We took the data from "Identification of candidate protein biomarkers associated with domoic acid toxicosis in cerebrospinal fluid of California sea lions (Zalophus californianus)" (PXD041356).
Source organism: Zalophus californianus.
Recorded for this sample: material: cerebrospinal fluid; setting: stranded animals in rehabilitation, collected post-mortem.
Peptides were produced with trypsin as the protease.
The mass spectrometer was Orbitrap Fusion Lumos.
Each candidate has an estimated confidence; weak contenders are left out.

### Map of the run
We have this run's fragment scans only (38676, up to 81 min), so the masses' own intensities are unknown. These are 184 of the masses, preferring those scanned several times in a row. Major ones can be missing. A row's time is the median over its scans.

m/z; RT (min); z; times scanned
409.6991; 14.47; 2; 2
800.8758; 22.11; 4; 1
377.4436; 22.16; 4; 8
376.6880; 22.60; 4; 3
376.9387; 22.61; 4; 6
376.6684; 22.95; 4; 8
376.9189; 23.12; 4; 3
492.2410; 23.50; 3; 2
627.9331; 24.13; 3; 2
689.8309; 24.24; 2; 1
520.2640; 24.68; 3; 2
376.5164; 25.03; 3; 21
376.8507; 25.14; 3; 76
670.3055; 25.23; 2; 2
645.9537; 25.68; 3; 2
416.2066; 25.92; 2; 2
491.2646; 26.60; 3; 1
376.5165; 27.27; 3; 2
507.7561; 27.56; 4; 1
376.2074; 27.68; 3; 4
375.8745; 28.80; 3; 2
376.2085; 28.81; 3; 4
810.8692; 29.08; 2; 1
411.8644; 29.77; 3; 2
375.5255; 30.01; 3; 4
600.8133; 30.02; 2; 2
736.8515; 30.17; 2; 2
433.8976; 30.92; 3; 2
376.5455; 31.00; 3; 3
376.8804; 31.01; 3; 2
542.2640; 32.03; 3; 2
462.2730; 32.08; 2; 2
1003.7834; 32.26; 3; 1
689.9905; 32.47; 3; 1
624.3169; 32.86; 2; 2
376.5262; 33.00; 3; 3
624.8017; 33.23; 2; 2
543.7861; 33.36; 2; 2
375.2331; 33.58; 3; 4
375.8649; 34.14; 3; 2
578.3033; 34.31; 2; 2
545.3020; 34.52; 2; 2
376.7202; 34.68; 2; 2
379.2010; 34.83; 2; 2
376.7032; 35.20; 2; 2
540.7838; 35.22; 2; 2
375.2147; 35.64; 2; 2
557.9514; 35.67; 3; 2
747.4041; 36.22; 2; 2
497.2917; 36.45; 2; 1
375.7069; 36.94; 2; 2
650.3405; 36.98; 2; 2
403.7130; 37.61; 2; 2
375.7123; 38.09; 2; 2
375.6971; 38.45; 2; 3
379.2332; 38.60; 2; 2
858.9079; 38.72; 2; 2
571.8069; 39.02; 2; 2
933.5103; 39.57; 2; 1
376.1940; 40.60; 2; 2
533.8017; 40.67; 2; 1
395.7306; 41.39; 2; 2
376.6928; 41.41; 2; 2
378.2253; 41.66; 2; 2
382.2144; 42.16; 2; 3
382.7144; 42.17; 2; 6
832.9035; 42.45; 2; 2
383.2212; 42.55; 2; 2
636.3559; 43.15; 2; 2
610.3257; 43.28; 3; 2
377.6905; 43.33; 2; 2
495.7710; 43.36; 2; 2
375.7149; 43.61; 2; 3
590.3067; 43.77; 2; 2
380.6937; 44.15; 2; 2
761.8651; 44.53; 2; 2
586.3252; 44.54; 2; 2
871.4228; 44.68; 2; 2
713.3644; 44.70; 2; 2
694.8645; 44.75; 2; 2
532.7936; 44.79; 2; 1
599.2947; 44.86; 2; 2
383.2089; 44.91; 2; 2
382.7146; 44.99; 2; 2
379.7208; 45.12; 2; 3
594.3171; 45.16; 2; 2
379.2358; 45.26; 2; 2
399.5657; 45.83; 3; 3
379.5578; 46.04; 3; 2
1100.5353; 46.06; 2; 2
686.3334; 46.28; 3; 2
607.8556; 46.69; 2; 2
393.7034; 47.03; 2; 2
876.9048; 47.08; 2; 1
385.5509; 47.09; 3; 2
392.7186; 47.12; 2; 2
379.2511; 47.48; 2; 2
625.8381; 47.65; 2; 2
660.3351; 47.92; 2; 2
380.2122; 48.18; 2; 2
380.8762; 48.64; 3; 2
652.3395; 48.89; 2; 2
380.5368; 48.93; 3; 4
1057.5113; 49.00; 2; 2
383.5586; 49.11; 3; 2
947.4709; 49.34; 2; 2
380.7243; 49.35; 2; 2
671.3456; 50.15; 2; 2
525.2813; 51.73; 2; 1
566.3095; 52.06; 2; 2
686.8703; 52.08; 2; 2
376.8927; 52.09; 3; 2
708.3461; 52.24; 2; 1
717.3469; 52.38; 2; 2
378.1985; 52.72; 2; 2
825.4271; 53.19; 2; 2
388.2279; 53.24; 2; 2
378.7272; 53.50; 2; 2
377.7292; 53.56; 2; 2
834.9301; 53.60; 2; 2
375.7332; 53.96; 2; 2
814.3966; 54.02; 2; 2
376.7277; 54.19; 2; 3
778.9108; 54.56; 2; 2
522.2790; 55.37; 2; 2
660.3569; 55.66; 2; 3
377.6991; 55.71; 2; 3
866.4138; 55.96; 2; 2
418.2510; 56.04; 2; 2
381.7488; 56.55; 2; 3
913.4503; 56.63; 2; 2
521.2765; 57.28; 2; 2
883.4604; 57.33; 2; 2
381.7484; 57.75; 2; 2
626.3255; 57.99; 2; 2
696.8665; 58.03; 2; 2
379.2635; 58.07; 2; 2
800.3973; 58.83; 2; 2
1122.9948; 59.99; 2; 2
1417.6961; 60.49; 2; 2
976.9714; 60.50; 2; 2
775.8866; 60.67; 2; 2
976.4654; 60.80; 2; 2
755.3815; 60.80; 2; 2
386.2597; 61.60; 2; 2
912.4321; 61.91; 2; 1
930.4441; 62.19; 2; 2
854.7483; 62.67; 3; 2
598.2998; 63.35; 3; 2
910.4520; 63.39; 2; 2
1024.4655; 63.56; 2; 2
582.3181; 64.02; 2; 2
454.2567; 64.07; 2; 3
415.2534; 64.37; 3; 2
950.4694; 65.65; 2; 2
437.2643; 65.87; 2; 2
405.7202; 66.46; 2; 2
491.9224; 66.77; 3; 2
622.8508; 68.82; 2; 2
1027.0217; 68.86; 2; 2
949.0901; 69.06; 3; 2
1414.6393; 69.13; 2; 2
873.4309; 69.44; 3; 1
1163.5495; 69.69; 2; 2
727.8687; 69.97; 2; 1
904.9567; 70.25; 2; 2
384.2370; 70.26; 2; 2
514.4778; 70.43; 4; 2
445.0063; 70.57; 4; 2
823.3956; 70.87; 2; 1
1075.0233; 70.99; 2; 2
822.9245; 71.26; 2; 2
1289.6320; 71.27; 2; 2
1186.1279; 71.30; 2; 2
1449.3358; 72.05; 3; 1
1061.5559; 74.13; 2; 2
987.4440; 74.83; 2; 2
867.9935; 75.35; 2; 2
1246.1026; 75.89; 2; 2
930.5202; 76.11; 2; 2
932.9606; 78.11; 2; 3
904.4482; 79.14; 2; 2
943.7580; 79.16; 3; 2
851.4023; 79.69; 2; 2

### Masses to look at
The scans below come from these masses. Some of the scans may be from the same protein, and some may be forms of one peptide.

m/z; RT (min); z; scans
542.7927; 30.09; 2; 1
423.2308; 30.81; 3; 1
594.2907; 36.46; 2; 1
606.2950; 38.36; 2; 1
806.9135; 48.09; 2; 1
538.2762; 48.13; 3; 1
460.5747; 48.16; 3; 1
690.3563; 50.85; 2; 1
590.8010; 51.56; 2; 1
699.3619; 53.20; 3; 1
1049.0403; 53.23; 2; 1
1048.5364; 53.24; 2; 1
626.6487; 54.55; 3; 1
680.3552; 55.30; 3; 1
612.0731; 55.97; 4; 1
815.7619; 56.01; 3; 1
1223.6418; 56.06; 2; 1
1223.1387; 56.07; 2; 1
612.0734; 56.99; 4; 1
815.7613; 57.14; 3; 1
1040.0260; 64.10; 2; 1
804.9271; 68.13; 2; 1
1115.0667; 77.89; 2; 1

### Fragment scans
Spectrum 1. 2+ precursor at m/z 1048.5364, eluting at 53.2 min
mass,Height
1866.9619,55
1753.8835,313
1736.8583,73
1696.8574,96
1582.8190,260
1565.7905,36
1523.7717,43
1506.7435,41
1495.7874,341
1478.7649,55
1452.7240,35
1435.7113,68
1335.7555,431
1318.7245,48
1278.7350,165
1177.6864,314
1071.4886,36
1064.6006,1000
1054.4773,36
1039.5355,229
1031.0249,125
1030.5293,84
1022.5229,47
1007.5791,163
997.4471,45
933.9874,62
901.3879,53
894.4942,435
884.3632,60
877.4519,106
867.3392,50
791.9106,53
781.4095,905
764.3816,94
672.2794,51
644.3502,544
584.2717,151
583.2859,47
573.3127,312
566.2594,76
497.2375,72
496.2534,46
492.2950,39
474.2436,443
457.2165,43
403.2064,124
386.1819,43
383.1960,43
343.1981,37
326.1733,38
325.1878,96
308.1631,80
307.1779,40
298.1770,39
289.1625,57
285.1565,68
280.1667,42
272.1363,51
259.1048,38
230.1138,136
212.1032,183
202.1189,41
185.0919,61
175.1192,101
ID: QTIGNSC[Carbamidomethyl]GTIGLIHAVANNR [very high]
Fragment annotation:
mz,ion
175.1192,y1
202.1189,a2
212.1032,b2-H2O
230.1138,b2
259.1048,int(GNS)
272.1363,y2-NH3
285.1565,int(IGN)
289.1625,y2
325.1878,b3-H2O
326.1733,b3-NH3
343.1981,b3
383.1960,b4-NH3
386.1819,y3-NH3
403.2064,y3
457.2165,y4-NH3
474.2436,y4
496.2534,b5-H2O
497.2375,b5-NH3
573.3127,y5
583.2859,b6-H2O
584.2717,b6-NH3
644.3502,y6
764.3816,y7-NH3
781.4095,y7
791.9106,y15 2+
877.4519,y17 2+
894.4942,y8
901.3879,b9-H2O
933.9874,y18 2+
1007.5791,y9
1039.5355,prec-H2O 2+
1064.6006,y10
1071.4886,b11-H2O
1177.6864,y11
1278.7350,y12
1318.7245,y13-NH3
1335.7555,y13
1435.7113,b14-NH3
1452.7240,b14
1478.7649,y14-NH3
1495.7874,y14
1506.7435,b15-NH3
1523.7717,b15
1565.7905,y15-NH3
1582.8190,y15
1696.8574,y16
1736.8583,y17-NH3
1753.8835,y17
1866.9619,y18

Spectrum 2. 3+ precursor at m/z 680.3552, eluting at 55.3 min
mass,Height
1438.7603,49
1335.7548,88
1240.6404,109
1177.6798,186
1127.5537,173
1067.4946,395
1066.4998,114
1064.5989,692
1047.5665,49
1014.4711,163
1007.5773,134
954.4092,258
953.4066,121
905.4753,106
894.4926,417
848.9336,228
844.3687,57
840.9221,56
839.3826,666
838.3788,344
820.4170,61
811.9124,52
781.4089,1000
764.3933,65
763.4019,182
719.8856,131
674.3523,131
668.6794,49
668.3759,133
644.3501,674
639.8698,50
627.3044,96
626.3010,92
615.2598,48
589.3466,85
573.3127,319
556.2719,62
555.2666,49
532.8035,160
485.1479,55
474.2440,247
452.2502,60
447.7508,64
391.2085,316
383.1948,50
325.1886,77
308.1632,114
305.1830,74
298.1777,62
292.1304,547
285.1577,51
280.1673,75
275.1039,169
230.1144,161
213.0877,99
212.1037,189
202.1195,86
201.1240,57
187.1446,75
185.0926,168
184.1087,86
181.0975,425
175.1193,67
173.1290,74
Against scan 1, this peptide measures about 57.01 Da lighter. The peaks in common include that scan's y5, y6, y7, y8, y9, y10, y11 and y13. Moved by the same mass, divided by the ion's charge: scan 1's y14 to 1438.7603, y15 2+ to 763.4019, y17 2+ to 848.9336, y18 2+ to 905.4753.
ID: QTIGNSCGTIGLIHAVANNR [very high]
Fragment annotation:
mz,ion
175.1193,y1
202.1195,a2
212.1037,b2-H2O
213.0877,b2-NH3
230.1144,b2
285.1577,int(IGN)
325.1886,b3-H2O
383.1948,b4-NH3
391.2085,y7 2+
447.7508,y8 2+
474.2440,y4
532.8035,y10 2+
573.3127,y5
589.3466,y11 2+
639.8698,y12 2+
644.3501,y6
668.3759,y13 2+
674.3523,prec-H2O 3+
719.8856,y14 2+
763.4019,y15 2+
781.4089,y7
811.9124,y16-NH3 2+
820.4170,y16 2+
844.3687,b9-H2O
848.9336,y17 2+
894.4926,y8
905.4753,y18 2+
1007.5773,y9
1014.4711,b11-H2O
1047.5665,y10-NH3
1064.5989,y10
1127.5537,b12-H2O
1177.6798,y11
1240.6404,b13-H2O
1335.7548,y13
1438.7603,y14

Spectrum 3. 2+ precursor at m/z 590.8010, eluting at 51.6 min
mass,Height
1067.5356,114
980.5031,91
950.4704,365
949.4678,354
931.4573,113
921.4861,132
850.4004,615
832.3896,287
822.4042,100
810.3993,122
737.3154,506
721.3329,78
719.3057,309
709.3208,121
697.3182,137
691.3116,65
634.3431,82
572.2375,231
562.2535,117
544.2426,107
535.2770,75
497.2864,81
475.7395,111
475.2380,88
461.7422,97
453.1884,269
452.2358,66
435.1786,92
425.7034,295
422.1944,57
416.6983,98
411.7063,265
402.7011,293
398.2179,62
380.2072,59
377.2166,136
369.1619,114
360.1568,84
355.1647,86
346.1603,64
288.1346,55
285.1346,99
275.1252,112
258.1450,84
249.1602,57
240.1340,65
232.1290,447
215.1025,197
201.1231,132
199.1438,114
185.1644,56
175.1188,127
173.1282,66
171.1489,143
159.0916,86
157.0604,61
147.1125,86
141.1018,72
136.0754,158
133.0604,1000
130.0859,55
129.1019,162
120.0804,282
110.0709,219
ID: EWHHFLVVN [very high]
Fragment annotation:
mz,ion
110.0709,Imm-H
120.0804,Imm-F
133.0604,y1
159.0916,Imm-W
171.1489,int(VV-CO)
199.1438,int(VV)
215.1025,y2-NH3
232.1290,y2
275.1252,int(HH)
285.1346,int(HF)
288.1346,a2
360.1568,b5-H2O 2+
369.1619,b5 2+
398.2179,int(HFL)
416.6983,b6-H2O 2+
422.1944,int(HHF)
425.7034,b6 2+
435.1786,b3-H2O
453.1884,b3
475.2380,b7 2+
497.2864,int(HFLV)
535.2770,int(HHFL)
572.2375,b4-H2O
709.3208,a5
719.3057,b5-H2O
737.3154,b5
822.4042,a6
832.3896,b6-H2O
850.4004,b6
931.4573,b7-H2O
949.4678,b7
950.4704,b7 13C

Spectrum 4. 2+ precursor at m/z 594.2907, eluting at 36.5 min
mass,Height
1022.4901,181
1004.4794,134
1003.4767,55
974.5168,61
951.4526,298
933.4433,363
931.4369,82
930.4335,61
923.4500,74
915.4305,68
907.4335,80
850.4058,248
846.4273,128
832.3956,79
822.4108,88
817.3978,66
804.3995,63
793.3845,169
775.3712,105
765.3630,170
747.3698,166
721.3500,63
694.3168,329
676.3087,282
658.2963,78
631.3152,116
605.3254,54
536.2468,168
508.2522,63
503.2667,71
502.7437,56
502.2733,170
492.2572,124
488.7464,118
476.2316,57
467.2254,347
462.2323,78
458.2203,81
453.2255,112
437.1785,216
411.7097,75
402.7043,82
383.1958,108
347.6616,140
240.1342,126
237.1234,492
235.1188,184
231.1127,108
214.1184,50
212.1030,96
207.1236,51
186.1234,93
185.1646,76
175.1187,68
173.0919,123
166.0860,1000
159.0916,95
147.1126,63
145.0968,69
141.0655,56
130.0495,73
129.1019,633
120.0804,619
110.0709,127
ID: unidentified

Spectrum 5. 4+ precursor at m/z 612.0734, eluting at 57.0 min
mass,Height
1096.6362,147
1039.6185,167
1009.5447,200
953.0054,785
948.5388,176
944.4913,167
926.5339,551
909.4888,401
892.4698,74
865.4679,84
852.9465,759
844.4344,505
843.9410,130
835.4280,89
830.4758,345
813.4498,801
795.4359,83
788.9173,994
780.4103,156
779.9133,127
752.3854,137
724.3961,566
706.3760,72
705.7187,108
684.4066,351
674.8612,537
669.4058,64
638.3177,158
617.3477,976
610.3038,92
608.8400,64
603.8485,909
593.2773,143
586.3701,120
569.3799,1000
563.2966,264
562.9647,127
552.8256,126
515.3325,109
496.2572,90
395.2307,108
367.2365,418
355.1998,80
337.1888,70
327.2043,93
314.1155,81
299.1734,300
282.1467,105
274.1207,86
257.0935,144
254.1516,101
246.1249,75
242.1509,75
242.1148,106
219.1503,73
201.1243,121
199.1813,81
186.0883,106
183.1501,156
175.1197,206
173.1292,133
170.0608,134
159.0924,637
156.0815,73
ID: WSGPLSLQEVDERPQHALQVR [very high]
Fragment annotation:
mz,ion
159.0924,Imm-W
173.1292,int(LS-CO)
175.1197,y1
201.1243,int(LS)
242.1148,int(SGP)
242.1509,int(LQ)
246.1249,a2
274.1207,b2
355.1998,int(SGPL)
515.3325,y4
552.8256,y9 2+
586.3701,y5
608.8400,y10-NH3 2+
610.3038,b6-H2O
617.3477,y10 2+
674.8612,y11 2+
705.7187,y18 3+
724.3961,y12 2+
779.9133,y13-H2O 2+
780.4103,y13-NH3 2+
788.9173,y13 2+
843.9410,y14-H2O 2+
844.4344,y14-NH3 2+
852.9465,y14 2+
909.4888,y15 2+
944.4913,y16-NH3 2+
948.5388,y8
953.0054,y16 2+
1009.5447,y17 2+
Probably mixed in: QGLIEDPALIR, 2+, precursor 612.85. Ions: b2 186.0883, b3 299.1734, y5 569.3799, y6 684.4066, y7 813.4498, y8 926.5339, y9 1039.6185, y10 1096.6362

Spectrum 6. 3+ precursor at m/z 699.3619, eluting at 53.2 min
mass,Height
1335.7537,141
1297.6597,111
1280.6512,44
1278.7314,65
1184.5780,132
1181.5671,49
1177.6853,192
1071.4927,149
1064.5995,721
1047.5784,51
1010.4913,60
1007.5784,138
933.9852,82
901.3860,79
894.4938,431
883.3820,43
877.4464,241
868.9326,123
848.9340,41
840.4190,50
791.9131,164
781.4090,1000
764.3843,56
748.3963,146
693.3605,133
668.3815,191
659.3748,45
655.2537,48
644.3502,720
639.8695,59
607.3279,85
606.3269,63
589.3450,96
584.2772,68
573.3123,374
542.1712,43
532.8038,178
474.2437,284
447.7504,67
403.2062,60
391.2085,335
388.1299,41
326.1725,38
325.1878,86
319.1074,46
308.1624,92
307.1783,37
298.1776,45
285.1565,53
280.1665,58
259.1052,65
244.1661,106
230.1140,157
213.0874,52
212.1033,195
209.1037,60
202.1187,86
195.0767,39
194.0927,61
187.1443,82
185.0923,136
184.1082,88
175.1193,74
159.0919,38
Same neutral mass as scan 1, at another charge and at about the same time. The peaks in common include scan 1's y9, y10, y11, y12, y13, y15 2+, y17 2+ and y18 2+.
ID: QTIGNSC[Carbamidomethyl]GTIGLIHAVANNR [very high]
Fragment annotation:
mz,ion
175.1193,y1
202.1187,a2
209.1037,int(HA)
212.1033,b2-H2O
213.0874,b2-NH3
230.1140,b2
259.1052,int(GNS)
285.1565,int(IGN)
319.1074,int(C[Carbamidomethyl]GT)
325.1878,b3-H2O
326.1725,b3-NH3
391.2085,y7 2+
403.2062,y3
447.7504,y8 2+
474.2437,y4
532.8038,y10 2+
573.3123,y5
589.3450,y11 2+
639.8695,y12 2+
644.3502,y6
659.3748,y13-H2O 2+
668.3815,y13 2+
693.3605,prec-H2O 3+
748.3963,y14 2+
764.3843,y7-NH3
781.4090,y7
791.9131,y15 2+
840.4190,y16-NH3 2+
848.9340,y16 2+
868.9326,y17-NH3 2+
877.4464,y17 2+
894.4938,y8
901.3860,b9-H2O
933.9852,y18 2+
1007.5784,y9
1047.5784,y10-NH3
1064.5995,y10
1071.4927,b11-H2O
1177.6853,y11
1184.5780,b12-H2O
1278.7314,y12
1297.6597,b13-H2O
1335.7537,y13

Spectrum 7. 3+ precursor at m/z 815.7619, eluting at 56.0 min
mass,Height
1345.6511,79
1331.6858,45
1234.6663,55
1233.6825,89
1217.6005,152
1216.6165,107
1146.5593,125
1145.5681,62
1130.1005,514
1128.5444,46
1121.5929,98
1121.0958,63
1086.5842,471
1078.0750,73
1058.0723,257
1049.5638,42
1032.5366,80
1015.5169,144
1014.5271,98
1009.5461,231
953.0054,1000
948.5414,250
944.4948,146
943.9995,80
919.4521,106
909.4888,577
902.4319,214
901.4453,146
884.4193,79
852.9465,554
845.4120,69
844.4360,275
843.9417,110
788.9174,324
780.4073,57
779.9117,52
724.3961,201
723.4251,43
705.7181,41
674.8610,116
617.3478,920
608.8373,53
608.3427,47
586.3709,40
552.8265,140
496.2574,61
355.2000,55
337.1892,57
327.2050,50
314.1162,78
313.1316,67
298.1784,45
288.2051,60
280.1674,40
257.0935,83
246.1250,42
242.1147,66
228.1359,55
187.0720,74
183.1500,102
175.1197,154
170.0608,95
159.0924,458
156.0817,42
Same neutral mass as scan 5, at another charge. Recurring here: that scan's y11 2+, y12 2+, y13 2+, y14 2+, y15 2+, y16 2+, y17 2+ and y18 3+.
ID: WSGPLSLQEVDERPQHALQVR [very high]
Fragment annotation:
mz,ion
159.0924,Imm-W
175.1197,y1
228.1359,int(QV)
242.1147,int(SGP)
246.1250,a2
280.1674,int(PLS-H2O)
298.1784,int(PLS)
313.1316,b3-H2O
355.2000,int(SGPL)
552.8265,y9 2+
586.3709,y5
608.3427,y10-H2O 2+
608.8373,y10-NH3 2+
617.3478,y10 2+
674.8610,y11 2+
705.7181,y18 3+
723.4251,y6
724.3961,y12 2+
779.9117,y13-H2O 2+
780.4073,y13-NH3 2+
788.9174,y13 2+
843.9417,y14-H2O 2+
844.4360,y14-NH3 2+
852.9465,y14 2+
909.4888,y15 2+
943.9995,y16-H2O 2+
944.4948,y16-NH3 2+
948.5414,y8
953.0054,y16 2+
1009.5461,y17 2+
1049.5638,y18-NH3 2+
1058.0723,y18 2+
1078.0750,y19-NH3 2+
1086.5842,y19 2+
1121.0958,y20-H2O 2+
1121.5929,y20-NH3 2+
1130.1005,y20 2+
1233.6825,y10
1331.6858,y11-NH3

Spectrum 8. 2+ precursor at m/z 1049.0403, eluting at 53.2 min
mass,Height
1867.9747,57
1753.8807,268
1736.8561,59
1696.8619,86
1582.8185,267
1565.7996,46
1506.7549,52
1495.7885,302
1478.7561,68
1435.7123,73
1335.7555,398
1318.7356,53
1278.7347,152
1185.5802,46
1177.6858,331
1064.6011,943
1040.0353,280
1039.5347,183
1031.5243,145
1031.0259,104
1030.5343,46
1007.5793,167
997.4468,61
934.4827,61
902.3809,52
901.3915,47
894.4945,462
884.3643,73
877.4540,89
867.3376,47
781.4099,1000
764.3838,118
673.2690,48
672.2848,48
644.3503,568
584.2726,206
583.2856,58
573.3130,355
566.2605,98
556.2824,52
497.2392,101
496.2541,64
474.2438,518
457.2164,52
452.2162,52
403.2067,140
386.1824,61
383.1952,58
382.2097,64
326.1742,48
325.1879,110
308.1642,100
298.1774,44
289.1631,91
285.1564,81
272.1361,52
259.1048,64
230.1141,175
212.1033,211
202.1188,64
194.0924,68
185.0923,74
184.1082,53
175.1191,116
ID: QTIGNSC[Carbamidomethyl]GTIGLIHAVANNR isolated at M+1 [very high]
Fragment annotation:
mz,ion
175.1191,y1
202.1188,a2
212.1033,b2-H2O
230.1141,b2
259.1048,int(GNS)
272.1361,y2-NH3
285.1564,int(IGN)
289.1631,y2
325.1879,b3-H2O
326.1742,b3-NH3
382.2097,b4-H2O
383.1952,b4-NH3
386.1824,y3-NH3
403.2067,y3
457.2164,y4-NH3
474.2438,y4
496.2541,b5-H2O
497.2392,b5-NH3
556.2824,y5-NH3
573.3130,y5
583.2856,b6-H2O
584.2726,b6-NH3
644.3503,y6
764.3838,y7-NH3
781.4099,y7
877.4540,y17 2+
894.4945,y8
901.3915,b9-H2O
1007.5793,y9
1039.5347,prec-H2O 2+
1040.0353,prec-NH3 2+
1064.6011,y10
1177.6858,y11
1278.7347,y12
1318.7356,y13-NH3
1335.7555,y13
1435.7123,b14-NH3
1478.7561,y14-NH3
1495.7885,y14
1506.7549,b15-NH3
1565.7996,y15-NH3
1582.8185,y15
1696.8619,y16
1736.8561,y17-NH3
1753.8807,y17

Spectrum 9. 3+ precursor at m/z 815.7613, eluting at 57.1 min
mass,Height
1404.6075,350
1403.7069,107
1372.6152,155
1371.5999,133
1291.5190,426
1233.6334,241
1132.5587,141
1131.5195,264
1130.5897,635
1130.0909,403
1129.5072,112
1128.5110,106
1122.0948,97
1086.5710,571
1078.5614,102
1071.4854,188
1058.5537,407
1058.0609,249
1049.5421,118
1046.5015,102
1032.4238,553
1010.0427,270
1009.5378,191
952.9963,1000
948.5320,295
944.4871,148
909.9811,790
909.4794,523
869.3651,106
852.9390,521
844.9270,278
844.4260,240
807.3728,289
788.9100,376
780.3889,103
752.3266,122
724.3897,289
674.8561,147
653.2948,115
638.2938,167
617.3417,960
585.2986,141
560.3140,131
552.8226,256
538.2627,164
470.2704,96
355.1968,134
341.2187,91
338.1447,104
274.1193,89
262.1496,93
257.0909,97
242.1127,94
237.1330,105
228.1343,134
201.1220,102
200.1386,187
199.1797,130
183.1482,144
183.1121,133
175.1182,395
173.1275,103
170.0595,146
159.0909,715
The same precursor as scan 7. The peaks in common include that scan's y13 2+, y14 2+, y15 2+, y16 2+, y17 2+, y18 2+, y19 2+ and y20 2+.
ID: WSGPLSLQEVDERPQHALQVR [very high]
Fragment annotation:
mz,ion
159.0909,Imm-W
173.1275,int(LS-CO)
175.1182,y1
183.1121,int(LS-H2O)
200.1386,int(QV-CO)
201.1220,int(LS)
228.1343,int(QV)
242.1127,int(SGP)
274.1193,b2
341.2187,int(LQV)
355.1968,int(SGPL)
552.8226,y9 2+
617.3417,y10 2+
674.8561,y11 2+
724.3897,y12 2+
780.3889,y13-NH3 2+
788.9100,y13 2+
844.4260,y14-NH3 2+
844.9270,y14-NH3 2+ 13C
852.9390,y14 2+
909.4794,y15 2+
909.9811,y15 2+ 13C
944.4871,y16-NH3 2+
948.5320,y8
952.9963,y16 2+
1009.5378,y17 2+
1010.0427,y17 2+ 13C
1049.5421,y18-NH3 2+
1058.0609,y18 2+
1058.5537,y18 2+ 13C
1086.5710,y19 2+
1130.0909,y20 2+
1130.5897,y20 2+ 13C

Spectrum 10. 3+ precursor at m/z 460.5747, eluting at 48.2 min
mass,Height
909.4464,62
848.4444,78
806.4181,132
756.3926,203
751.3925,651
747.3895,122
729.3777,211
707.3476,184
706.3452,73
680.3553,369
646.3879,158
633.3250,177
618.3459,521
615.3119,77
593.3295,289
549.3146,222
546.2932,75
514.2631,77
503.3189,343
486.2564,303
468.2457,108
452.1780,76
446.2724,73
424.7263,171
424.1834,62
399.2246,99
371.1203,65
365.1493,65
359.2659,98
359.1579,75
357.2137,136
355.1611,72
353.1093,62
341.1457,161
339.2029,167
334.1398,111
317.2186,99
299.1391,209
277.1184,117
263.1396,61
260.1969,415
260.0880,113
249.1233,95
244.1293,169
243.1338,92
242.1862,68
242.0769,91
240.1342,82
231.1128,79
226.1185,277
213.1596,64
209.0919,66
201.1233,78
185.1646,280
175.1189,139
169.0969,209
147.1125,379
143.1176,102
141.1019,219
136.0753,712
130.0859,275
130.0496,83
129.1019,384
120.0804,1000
ID: DKLEFEDGSVLK [very high]
Fragment annotation:
mz,ion
120.0804,Imm-F
129.1019,y1-H2O
130.0859,y1-NH3
147.1125,y1
185.1646,int(VL-CO)
213.1596,int(VL)
226.1185,b2-H2O
242.0769,int(DGS-H2O)
242.1862,y2-H2O
243.1338,int(LE)
244.1293,b2
249.1233,int(EF-CO)
260.0880,int(DGS)
260.1969,y2
277.1184,int(EF)
339.2029,b3-H2O
357.2137,b3
359.1579,int(DGSV)
359.2659,y3
468.2457,b4-H2O
486.2564,b4
503.3189,y5
615.3119,b5-H2O
618.3459,y6
633.3250,b5
729.3777,y7-H2O
747.3895,y7

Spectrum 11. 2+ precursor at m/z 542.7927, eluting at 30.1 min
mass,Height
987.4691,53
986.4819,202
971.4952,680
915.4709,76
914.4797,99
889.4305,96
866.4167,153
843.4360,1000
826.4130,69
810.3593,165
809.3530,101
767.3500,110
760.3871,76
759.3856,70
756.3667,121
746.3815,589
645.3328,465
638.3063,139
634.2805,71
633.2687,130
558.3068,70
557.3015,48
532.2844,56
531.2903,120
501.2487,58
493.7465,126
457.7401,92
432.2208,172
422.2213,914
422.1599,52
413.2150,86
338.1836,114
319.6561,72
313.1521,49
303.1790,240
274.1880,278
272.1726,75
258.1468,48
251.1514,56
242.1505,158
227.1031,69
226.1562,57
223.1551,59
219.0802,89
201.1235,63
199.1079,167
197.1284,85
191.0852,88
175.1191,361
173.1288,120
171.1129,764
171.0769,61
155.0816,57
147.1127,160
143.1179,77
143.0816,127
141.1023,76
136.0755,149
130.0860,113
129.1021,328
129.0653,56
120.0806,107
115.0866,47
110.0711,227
ID: IGAPTNVEQR [very high]
Fragment annotation:
mz,ion
129.0653,int(GA)
143.1179,a2
171.1129,b2
175.1191,y1
199.1079,int(PT)
242.1505,b3
303.1790,y2
313.1521,int(PTN)
413.2150,y7-H2O 2+
422.2213,y7 2+
432.2208,y3
457.7401,y8 2+
531.2903,y4
645.3328,y5
746.3815,y6
826.4130,y7-NH3
843.4360,y7
914.4797,y8
971.4952,y9

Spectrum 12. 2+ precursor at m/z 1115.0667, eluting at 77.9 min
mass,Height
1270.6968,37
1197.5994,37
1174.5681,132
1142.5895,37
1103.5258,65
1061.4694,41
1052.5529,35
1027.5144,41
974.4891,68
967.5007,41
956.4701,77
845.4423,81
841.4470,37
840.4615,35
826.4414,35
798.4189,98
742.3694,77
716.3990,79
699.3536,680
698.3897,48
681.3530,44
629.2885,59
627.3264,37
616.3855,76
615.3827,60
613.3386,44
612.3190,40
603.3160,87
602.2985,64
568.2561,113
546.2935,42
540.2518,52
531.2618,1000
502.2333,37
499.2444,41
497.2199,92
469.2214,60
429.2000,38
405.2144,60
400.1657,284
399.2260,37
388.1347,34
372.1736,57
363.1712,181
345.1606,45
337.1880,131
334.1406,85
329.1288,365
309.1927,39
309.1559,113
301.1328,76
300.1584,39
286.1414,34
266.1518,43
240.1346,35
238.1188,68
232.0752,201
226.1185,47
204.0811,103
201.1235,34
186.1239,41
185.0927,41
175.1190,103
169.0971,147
ID: FADVLGLEEEALGSVPAPAC[Carbamidomethyl]AL [very high]
Fragment annotation:
mz,ion
169.0971,int(PA)
204.0811,int(AC[Carbamidomethyl]-CO)
232.0752,int(AC[Carbamidomethyl])
240.1346,int(APA)
266.1518,int(PAP)
286.1414,int(ADV)
300.1584,int(GLE)
329.1288,int(PAC[Carbamidomethyl])
334.1406,b3
337.1880,int(PAPA)
345.1606,y3-H2O
363.1712,y3
388.1347,int(EEE)
399.2260,int(ADVL)
400.1657,int(APAC[Carbamidomethyl])
429.2000,int(GLEE)
497.2199,int(PAPAC[Carbamidomethyl])
531.2618,y5
546.2935,b5
568.2561,int(PAPAC[Carbamidomethyl]A)
602.2985,y6
603.3160,b6
698.3897,b7-H2O
699.3536,y7
716.3990,b7
798.4189,y8
845.4423,b8
956.4701,b9-H2O
974.4891,b9
1103.5258,b10
1174.5681,b11

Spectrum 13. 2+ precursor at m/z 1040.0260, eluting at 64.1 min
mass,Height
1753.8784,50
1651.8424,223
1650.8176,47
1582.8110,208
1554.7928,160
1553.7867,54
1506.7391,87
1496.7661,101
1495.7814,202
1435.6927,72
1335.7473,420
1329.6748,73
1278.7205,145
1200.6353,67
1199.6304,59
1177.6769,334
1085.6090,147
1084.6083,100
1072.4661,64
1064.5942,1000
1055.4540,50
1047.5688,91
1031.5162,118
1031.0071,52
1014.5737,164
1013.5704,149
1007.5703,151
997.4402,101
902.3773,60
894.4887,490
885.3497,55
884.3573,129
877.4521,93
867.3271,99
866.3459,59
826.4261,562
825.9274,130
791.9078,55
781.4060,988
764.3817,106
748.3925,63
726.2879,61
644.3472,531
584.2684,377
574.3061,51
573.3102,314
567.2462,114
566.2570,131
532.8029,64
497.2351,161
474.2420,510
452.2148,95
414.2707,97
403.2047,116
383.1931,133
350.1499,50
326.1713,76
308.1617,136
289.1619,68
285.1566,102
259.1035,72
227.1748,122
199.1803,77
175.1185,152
Relative to scan 1, the neutral mass is about 17.02 Da lighter. The peaks in common include that scan's y10, y11, y12, y13, y14, y15, y15 2+ and y17. Moved by the same mass: scan 1's b3 to 326.1713, b14 to 1435.6927, b15 to 1506.7391.
ID: [Gln->pyro-Glu]-QTIGNSC[Carbamidomethyl]GTIGLIHAVANNR [very high]
Fragment annotation:
mz,ion
175.1185,y1
199.1803,int(LI-CO)
227.1748,int(LI)
259.1035,int(GNS)
285.1566,int(IGN)
289.1619,y2
308.1617,b3-H2O
326.1713,b3
383.1931,b4
403.2047,y3
474.2420,y4
497.2351,b5
532.8029,y10 2+
566.2570,b6-H2O
567.2462,b6-NH3
573.3102,y5
584.2684,b6
644.3472,y6
726.2879,b7-H2O
748.3925,y14 2+
764.3817,y7-NH3
781.4060,y7
791.9078,y15 2+
884.3573,b9-H2O
885.3497,b9-NH3
894.4887,y8
997.4402,b10-H2O
1007.5703,y9
1031.0071,prec-H2O 2+
1031.5162,prec-NH3 2+
1047.5688,y10-NH3
1055.4540,b11-NH3
1064.5942,y10
1072.4661,b11
1177.6769,y11
1278.7205,y12
1335.7473,y13
1435.6927,b14
1495.7814,y14
1506.7391,b15
1582.8110,y15
1753.8784,y17

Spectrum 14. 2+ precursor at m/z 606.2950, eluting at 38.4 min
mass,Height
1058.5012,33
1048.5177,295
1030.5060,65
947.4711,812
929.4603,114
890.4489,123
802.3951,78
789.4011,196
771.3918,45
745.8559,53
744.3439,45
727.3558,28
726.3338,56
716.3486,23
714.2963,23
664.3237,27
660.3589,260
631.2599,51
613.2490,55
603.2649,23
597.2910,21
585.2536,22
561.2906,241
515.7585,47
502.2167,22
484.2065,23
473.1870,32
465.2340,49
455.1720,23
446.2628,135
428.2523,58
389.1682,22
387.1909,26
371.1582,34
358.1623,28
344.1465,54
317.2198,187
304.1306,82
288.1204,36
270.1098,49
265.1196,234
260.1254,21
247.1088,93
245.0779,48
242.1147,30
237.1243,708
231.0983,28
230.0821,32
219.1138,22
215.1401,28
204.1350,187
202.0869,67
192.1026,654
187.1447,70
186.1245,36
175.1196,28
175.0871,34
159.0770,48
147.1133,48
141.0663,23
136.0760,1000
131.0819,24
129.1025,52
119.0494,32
ID: YTGTEVDELGK [very high]
Fragment annotation:
mz,ion
129.1025,y1-H2O
131.0819,int(TG-CO)
136.0760,Imm-Y
141.0663,int(TG-H2O)
147.1133,y1
159.0770,int(TG)
186.1245,y2-H2O
204.1350,y2
231.0983,int(TE)
237.1243,a2
242.1147,int(TGT-H2O)
245.0779,int(DE)
247.1088,b2-H2O
260.1254,int(TGT)
265.1196,b2
270.1098,int(GTE-H2O)
288.1204,int(GTE)
304.1306,b3-H2O
317.2198,y3
344.1465,int(EVD)
358.1623,int(DEL)
387.1909,int(GTEV)
389.1682,int(TGTE)
428.2523,y4-H2O
446.2628,y4
465.2340,y9-H2O 2+
473.1870,int(EVDE)
515.7585,y10-H2O 2+
561.2906,y5
597.2910,prec-H2O 2+
660.3589,y6
771.3918,y7-H2O
789.4011,y7
890.4489,y8
929.4603,y9-H2O
947.4711,y9
1030.5060,y10-H2O
1048.5177,y10

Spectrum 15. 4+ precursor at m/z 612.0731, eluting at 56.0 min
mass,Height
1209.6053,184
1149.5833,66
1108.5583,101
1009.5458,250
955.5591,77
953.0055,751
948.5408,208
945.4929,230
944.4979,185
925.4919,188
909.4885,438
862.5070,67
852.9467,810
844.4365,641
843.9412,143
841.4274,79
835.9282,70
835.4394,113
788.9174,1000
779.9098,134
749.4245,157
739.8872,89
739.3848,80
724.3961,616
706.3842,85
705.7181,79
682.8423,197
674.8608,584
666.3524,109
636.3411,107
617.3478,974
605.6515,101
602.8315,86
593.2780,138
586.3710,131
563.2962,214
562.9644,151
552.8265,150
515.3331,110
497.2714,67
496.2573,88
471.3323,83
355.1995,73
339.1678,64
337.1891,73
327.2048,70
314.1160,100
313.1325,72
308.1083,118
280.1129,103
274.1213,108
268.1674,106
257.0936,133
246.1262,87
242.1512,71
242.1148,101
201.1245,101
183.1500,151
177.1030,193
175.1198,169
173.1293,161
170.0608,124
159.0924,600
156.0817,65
The same neutral mass as scan 7, in a different charge state and at about the same time. Recurring here: that scan's y11 2+, y12 2+, y13 2+, y14 2+, y15 2+, y16 2+, y17 2+ and y18 3+.
ID: WSGPLSLQEVDERPQHALQVR [very high]
Fragment annotation:
mz,ion
159.0924,Imm-W
173.1293,int(LS-CO)
175.1198,y1
201.1245,int(LS)
242.1148,int(SGP)
242.1512,int(LQ)
246.1262,a2
268.1674,int(GPL)
274.1213,b2
313.1325,b3-H2O
355.1995,int(SGPL)
515.3331,y4
552.8265,y9 2+
586.3710,y5
617.3478,y10 2+
666.3524,y11-NH3 2+
674.8608,y11 2+
705.7181,y18 3+
724.3961,y12 2+
779.9098,y13-H2O 2+
788.9174,y13 2+
843.9412,y14-H2O 2+
844.4365,y14-NH3 2+
852.9467,y14 2+
909.4885,y15 2+
944.4979,y16-NH3 2+
948.5408,y8
953.0055,y16 2+
1009.5458,y17 2+

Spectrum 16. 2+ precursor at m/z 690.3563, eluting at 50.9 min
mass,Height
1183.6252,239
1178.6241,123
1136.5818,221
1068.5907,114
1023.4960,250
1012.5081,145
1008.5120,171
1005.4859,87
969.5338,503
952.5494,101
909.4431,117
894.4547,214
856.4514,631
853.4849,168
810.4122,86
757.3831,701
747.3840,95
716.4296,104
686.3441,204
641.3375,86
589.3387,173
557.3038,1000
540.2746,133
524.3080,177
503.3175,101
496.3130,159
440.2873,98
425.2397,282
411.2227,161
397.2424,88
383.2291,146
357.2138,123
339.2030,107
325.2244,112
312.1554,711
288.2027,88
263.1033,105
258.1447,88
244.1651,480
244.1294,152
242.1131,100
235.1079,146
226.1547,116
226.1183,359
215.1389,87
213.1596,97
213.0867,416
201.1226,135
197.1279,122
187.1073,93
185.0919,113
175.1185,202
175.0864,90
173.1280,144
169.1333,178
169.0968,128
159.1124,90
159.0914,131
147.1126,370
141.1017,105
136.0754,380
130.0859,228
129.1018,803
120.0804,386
Same neutral mass as scan 10, in a different charge state, but 3 min later. Shared peaks include that scan's b2, b3, y1, y5 and y7.
ID: DKLEFEDGSVLK [high]
Fragment annotation:
mz,ion
120.0804,Imm-F
129.1018,y1-H2O
130.0859,y1-NH3
147.1126,y1
226.1183,b2-H2O
244.1294,b2
339.2030,b3-H2O
357.2138,b3
503.3175,y5
747.3840,y7
894.4547,y8
1005.4859,y9-H2O
1023.4960,y9
1136.5818,y10

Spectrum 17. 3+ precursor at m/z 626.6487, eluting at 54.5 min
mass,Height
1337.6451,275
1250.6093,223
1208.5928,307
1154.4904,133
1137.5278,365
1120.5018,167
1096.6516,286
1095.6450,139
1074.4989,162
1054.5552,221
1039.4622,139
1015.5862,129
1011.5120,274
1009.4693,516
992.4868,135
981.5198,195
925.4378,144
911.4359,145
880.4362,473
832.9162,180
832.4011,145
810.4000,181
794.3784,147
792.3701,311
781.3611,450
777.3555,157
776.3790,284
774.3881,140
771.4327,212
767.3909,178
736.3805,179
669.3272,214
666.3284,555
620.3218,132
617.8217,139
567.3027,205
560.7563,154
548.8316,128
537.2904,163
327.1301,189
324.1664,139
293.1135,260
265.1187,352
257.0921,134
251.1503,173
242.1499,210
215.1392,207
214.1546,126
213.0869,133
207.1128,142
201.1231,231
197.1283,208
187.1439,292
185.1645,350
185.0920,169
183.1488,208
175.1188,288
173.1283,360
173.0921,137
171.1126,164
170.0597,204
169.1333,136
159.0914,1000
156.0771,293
Against scan 7, this peptide measures about 567.34 Da lighter. Moved by the same mass, divided by the ion's charge: that scan's y10 to 666.3284 (y5 here), y16 2+ to 669.3272 (y11 2+ here), y18 2+ to 774.3881 (y13 2+ here).
ID: WSGPLSLQEVDERPQH [high]
Fragment annotation:
mz,ion
156.0771,y1
159.0914,Imm-W
537.2904,y4
560.7563,y9-NH3 2+
666.3284,y5
669.3272,y11 2+
774.3881,y13 2+
781.3611,y6
880.4362,y7
1009.4693,y8
1120.5018,y9-NH3
1137.5278,y9
1250.6093,y10
1337.6451,y11

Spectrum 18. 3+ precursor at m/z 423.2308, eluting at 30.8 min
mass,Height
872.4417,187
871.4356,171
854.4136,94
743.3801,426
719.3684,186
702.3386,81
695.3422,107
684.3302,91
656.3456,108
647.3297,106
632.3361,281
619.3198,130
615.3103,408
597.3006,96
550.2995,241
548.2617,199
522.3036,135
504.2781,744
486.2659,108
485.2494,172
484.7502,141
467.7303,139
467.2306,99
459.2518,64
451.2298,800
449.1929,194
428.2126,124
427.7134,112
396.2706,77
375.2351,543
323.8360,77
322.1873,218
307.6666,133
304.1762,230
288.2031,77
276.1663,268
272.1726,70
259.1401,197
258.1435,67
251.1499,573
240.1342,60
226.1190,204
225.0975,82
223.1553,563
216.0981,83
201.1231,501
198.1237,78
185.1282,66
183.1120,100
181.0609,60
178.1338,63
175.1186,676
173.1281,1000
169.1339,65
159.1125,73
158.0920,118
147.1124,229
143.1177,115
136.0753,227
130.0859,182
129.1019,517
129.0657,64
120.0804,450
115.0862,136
ID: SIVPQSGSHSLR [very high]
Fragment annotation:
mz,ion
158.0920,y1-NH3
173.1281,a2
175.1186,y1
183.1120,b2-H2O
201.1231,b2
288.2031,y2
375.2351,y3
427.7134,y8-NH3 2+
484.7502,y9 2+
485.2494,y9 2+ 13C
656.3456,y6
743.3801,y7
854.4136,y8-NH3
871.4356,y8
872.4417,y8 13C
Probably mixed in: HIAEVSQEVTR, 3+, precursor 423.56. Ions: b2 251.1499, y2 276.1663, b3 322.1873, b4 451.2298, y4 504.2781, b5 550.2995, y5 632.3361, y6 719.3684

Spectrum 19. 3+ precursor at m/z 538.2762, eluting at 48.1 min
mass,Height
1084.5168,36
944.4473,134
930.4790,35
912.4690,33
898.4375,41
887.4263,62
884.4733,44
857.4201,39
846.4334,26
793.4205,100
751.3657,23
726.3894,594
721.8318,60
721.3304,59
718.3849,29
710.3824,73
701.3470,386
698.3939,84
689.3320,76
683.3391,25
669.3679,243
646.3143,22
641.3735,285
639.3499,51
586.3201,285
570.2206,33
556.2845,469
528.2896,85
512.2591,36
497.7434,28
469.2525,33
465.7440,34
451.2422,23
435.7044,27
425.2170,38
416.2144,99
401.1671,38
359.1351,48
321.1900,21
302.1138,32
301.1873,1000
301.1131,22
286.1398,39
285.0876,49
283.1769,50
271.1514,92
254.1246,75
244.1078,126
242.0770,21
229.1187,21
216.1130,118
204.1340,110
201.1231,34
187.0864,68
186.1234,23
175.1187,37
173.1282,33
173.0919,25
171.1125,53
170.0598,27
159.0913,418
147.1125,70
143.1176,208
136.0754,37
ID: NRPTSIGWDGLDPGK [very high]
Fragment annotation:
mz,ion
147.1125,y1
159.0913,Imm-W
173.1282,int(SI-CO)
186.1234,y2-H2O
201.1231,int(SI)
204.1340,y2
216.1130,int(GW-CO)
229.1187,int(LD)
244.1078,int(GW)
254.1246,b2-NH3
271.1514,b2
283.1769,y3-H2O
286.1398,int(PTS)
301.1873,y3
302.1138,int(WD)
359.1351,int(GWD)
401.1671,int(DGLD)
416.2144,y4
435.7044,y8-NH3 2+
451.2422,b4-H2O
469.2525,b4
528.2896,a5
556.2845,b5
586.3201,y6
641.3735,a6
669.3679,b6
683.3391,y7-H2O
698.3939,a7
701.3470,y7
726.3894,b7
884.4733,a8
887.4263,y8
912.4690,b8
944.4473,y9
1084.5168,b10
Probably mixed in: GLGQDFHM[Oxidation]ATLYSR, 3+, precursor 537.93. Ions: b2 171.1125, y1 175.1187, y3 425.2170, y5 639.3499, y6 710.3824, y7 857.4201

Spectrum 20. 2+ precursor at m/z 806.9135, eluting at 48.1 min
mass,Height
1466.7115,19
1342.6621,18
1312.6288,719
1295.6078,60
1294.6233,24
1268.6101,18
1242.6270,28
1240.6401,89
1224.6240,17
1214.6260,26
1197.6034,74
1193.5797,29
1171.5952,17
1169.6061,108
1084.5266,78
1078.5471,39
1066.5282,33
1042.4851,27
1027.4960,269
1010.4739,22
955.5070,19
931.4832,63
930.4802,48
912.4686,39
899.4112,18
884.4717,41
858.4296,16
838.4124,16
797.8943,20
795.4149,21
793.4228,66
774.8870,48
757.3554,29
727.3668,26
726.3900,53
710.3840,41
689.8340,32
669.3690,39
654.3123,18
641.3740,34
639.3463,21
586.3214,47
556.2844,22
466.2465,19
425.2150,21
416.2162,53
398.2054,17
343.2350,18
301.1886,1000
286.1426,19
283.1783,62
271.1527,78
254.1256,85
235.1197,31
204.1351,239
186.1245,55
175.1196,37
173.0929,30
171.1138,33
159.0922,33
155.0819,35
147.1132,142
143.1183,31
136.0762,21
The same neutral mass as scan 19, at another charge and at about the same time. Recurring here: that scan's b7, b8, b10, y1, y2, y3, y4 and y6.
ID: NRPTSIGWDGLDPGK [very high]
Fragment annotation:
mz,ion
143.1183,int(IG-CO)
147.1132,y1
155.0819,int(PG)
159.0922,Imm-W
171.1138,int(IG)
186.1245,y2-H2O
204.1351,y2
254.1256,b2-NH3
271.1527,b2
283.1783,y3-H2O
286.1426,int(PTS)
301.1886,y3
398.2054,y4-H2O
416.2162,y4
556.2844,b5
586.3214,y6
641.3740,a6
669.3690,b6
726.3900,b7
797.8943,prec-H2O 2+
884.4717,a8
912.4686,b8
1010.4739,b9-NH3
1027.4960,b9
1084.5266,b10
1169.6061,a11
1197.6034,b11
1294.6233,b12-H2O
1295.6078,b12-NH3
1312.6288,b12
1342.6621,y13
1466.7115,b14

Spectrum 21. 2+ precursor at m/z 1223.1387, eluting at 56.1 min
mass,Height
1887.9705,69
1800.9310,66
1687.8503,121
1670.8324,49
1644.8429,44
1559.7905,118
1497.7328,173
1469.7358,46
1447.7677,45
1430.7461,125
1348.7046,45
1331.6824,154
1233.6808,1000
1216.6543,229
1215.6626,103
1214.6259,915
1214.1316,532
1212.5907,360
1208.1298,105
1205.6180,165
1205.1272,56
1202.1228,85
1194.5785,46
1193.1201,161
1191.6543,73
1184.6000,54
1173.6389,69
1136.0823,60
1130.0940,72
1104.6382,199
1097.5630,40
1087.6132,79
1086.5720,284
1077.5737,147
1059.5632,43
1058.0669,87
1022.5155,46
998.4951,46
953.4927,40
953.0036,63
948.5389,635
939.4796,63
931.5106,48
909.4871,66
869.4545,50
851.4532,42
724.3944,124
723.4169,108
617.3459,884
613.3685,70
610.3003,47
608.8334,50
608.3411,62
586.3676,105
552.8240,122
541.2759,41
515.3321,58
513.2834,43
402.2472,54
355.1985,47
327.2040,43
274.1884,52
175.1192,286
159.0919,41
Same neutral mass as scan 15, at another charge and at about the same time. Recurring here: scan 15's y1, y4, y5, y8, y10 2+, y12 2+, y15 2+ and y16 2+.
ID: WSGPLSLQEVDERPQHALQVR [very high]
Fragment annotation:
mz,ion
159.0919,Imm-W
175.1192,y1
274.1884,y2
355.1985,int(SGPL)
402.2472,y3
513.2834,a5
515.3321,y4
541.2759,b5
586.3676,y5
608.3411,y10-H2O 2+
608.8334,y10-NH3 2+
610.3003,b6-H2O
617.3459,y10 2+
723.4169,y6
724.3944,y12 2+
851.4532,b8-H2O
869.4545,b8
909.4871,y15 2+
931.5106,y8-NH3
948.5389,y8
953.0036,y16 2+
998.4951,b9
1022.5155,b18 2+
1058.0669,y18 2+
1077.5737,y19-H2O 2+
1086.5720,y19 2+
1087.6132,y9-NH3
1097.5630,b10
1104.6382,y9
1130.0940,y20 2+
1136.0823,b20 2+
1184.6000,a11
1194.5785,b11-H2O
1212.5907,b11
1214.1316,prec-H2O 2+
1214.6259,prec-NH3 2+
1215.6626,y10-H2O
1216.6543,y10-NH3
1233.6808,y10
1331.6824,y11-NH3
1348.7046,y11
1430.7461,y12-NH3
1447.7677,y12
1469.7358,a13
1497.7328,b13
1559.7905,y13-NH3
1687.8503,y14-NH3
1800.9310,y15-NH3
1887.9705,y16-NH3

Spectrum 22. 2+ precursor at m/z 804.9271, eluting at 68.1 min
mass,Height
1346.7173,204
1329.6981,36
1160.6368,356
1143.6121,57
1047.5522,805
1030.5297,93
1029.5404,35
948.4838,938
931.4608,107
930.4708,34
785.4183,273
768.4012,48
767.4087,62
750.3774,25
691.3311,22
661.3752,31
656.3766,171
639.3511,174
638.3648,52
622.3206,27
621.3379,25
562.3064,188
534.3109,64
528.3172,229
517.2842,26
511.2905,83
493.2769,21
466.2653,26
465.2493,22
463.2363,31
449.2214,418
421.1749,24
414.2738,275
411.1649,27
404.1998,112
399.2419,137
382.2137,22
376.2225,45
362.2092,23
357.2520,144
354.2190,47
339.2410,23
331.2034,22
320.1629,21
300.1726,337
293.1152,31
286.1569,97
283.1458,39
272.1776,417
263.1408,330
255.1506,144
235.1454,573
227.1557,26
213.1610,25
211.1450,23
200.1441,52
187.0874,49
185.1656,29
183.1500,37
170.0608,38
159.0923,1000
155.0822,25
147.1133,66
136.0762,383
ID: YVWLVYEQNGPLK [very high]
Fragment annotation:
mz,ion
136.0762,Imm-Y
147.1133,y1
155.0822,int(GP)
159.0923,Imm-W
183.1500,int(PL-CO)
185.1656,int(LV-CO)
211.1450,int(PL)
213.1610,int(LV)
235.1454,a2
263.1408,b2
272.1776,int(WL-CO)
286.1569,int(VW)
293.1152,int(YE)
300.1726,int(WL)
339.2410,y3-H2O
357.2520,y3
376.2225,int(LVY)
382.2137,int(NGPL)
399.2419,int(VWL)
414.2738,y4
421.1749,int(YEQ)
449.2214,b3
511.2905,y5-NH3
528.3172,y5
534.3109,a4
562.3064,b4
639.3511,y6-NH3
656.3766,y6
661.3752,b5
767.4087,y7-H2O
785.4183,y7
930.4708,y8-H2O
931.4608,y8-NH3
948.4838,y8
1029.5404,y9-H2O
1030.5297,y9-NH3
1047.5522,y9
1143.6121,y10-NH3
1160.6368,y10
1329.6981,y11-NH3
1346.7173,y11

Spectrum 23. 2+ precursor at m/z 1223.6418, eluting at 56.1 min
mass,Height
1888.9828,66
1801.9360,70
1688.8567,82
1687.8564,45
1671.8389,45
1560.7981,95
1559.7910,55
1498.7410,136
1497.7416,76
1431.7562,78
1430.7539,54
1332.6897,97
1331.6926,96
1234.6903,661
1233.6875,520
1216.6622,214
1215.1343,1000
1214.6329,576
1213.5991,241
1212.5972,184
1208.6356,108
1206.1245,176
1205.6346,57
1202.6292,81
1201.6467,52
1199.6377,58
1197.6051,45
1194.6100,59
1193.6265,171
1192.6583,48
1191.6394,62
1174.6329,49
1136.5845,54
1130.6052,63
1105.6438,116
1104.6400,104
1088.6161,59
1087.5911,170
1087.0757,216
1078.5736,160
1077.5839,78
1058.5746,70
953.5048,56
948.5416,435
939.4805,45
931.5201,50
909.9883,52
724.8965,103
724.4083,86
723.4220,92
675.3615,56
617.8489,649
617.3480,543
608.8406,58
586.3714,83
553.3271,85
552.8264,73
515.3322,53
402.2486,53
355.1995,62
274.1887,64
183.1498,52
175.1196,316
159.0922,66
Against scan 5, the neutral mass is about 1.00 Da heavier. The peaks in common include scan 5's y1, y4, y5, y8, y10 2+ and y12 2+. Moved by the same mass, divided by the ion's charge: scan 5's y15 2+ to 909.9883, y16 2+ to 953.5048.
ID: WSGPLSLQ[Deamidated]EVDERPQHALQVR [moderate] / WSGPLSLQEVDERPQHALQVR isolated at M+1 [very low]
The extra dalton could be deamidation or an isotope peak.
Fragment annotation (best match):
mz,ion
159.0922,Imm-W
175.1196,y1
274.1887,y2
355.1995,int(SGPL)
402.2486,y3
515.3322,y4
586.3714,y5
608.8406,y10-NH3 2+
617.3480,y10 2+
617.8489,y10 2+ 13C
675.3615,int(PQHALQ)
723.4220,y6
724.4083,y12 2+
909.9883,y15 2+
931.5201,y8-NH3
948.5416,y8
953.5048,y16 2+
1058.5746,y18 2+
1078.5736,y19-NH3 2+
1087.0757,y19 2+
1104.6400,y9
1105.6438,y9 13C
1130.6052,y20 2+
1136.5845,b20 2+
1213.5991,b11
1214.6329,prec-H2O 2+
1215.1343,prec-NH3 2+
1216.6622,y10-NH3
1233.6875,y10
1234.6903,y10 13C
1331.6926,y11-NH3
1332.6897,y11-NH3 13C
1430.7539,y12-NH3
1431.7562,y12-NH3 13C
1498.7410,b13
1559.7910,y13-NH3
1560.7981,y13-NH3 13C
1687.8564,y14-H2O
1688.8567,y14-NH3
1801.9360,y15-NH3
1888.9828,y16-NH3

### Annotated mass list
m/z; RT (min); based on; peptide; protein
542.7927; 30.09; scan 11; IGAPTNVEQR; HSPG2
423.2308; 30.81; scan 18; SIVPQSGSHSLR; HSPG2
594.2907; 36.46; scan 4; unlabelled; -
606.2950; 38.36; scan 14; YTGTEVDELGK; PEBP1
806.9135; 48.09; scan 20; NRPTSIGWDGLDPGK; PEBP1
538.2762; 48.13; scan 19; NRPTSIGWDGLDPGK; PEBP1
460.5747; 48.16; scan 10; DKLEFEDGSVLK; UCHL1
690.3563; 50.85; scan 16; DKLEFEDGSVLK; UCHL1
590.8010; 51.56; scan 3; EWHHFLVVN; PEBP1
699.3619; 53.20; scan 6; QTIGNSC[Carbamidomethyl]GTIGLIHAVANNR; UCHL1
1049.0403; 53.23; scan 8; QTIGNSC[Carbamidomethyl]GTIGLIHAVANNR isolated at M+1; UCHL1
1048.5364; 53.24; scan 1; QTIGNSC[Carbamidomethyl]GTIGLIHAVANNR; UCHL1
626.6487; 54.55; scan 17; WSGPLSLQEVDERPQH; PEBP1
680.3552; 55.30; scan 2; QTIGNSCGTIGLIHAVANNR; UCHL1
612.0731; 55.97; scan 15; WSGPLSLQEVDERPQHALQVR; PEBP1
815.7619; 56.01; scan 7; WSGPLSLQEVDERPQHALQVR; PEBP1
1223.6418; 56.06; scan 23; WSGPLSLQ[Deamidated]EVDERPQHALQVR (uncertain); PEBP1
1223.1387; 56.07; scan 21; WSGPLSLQEVDERPQHALQVR; PEBP1
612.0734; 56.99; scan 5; WSGPLSLQEVDERPQHALQVR; PEBP1
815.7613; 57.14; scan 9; WSGPLSLQEVDERPQHALQVR; PEBP1
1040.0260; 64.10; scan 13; [Gln->pyro-Glu]-QTIGNSC[Carbamidomethyl]GTIGLIHAVANNR; UCHL1
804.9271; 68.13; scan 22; YVWLVYEQNGPLK; PEBP1
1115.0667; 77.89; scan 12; FADVLGLEEEALGSVPAPAC[Carbamidomethyl]AL; UCHL1

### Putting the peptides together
- Scans 1, 2, 6, 8, 10, 12, 13 and 16: 3 peptides of Ubiquitin carboxyl-terminal hydrolase (UCHL1, A0A6J2DG73). These scans cover residues 28-49 and 84-115 of its 223 residues.
- Scans 3, 5, 7, 9, 14, 15, 17, 19, 20, 21, 22 and 23: 6 peptides of Phosphatidylethanolamine-binding protein 1 (PEBP1, A0A6J2BRS3). These scans cover residues 8-39, 48-62, 83-91 and 120-132 of its 187 residues.
- Scans 11 and 18: 2 peptides of Basement membrane-specific heparan sulfate proteoglycan core protein (HSPG2, A0A6J2DYN7). These scans cover residues 1702-1713 and 3177-3186 of its 4418 residues.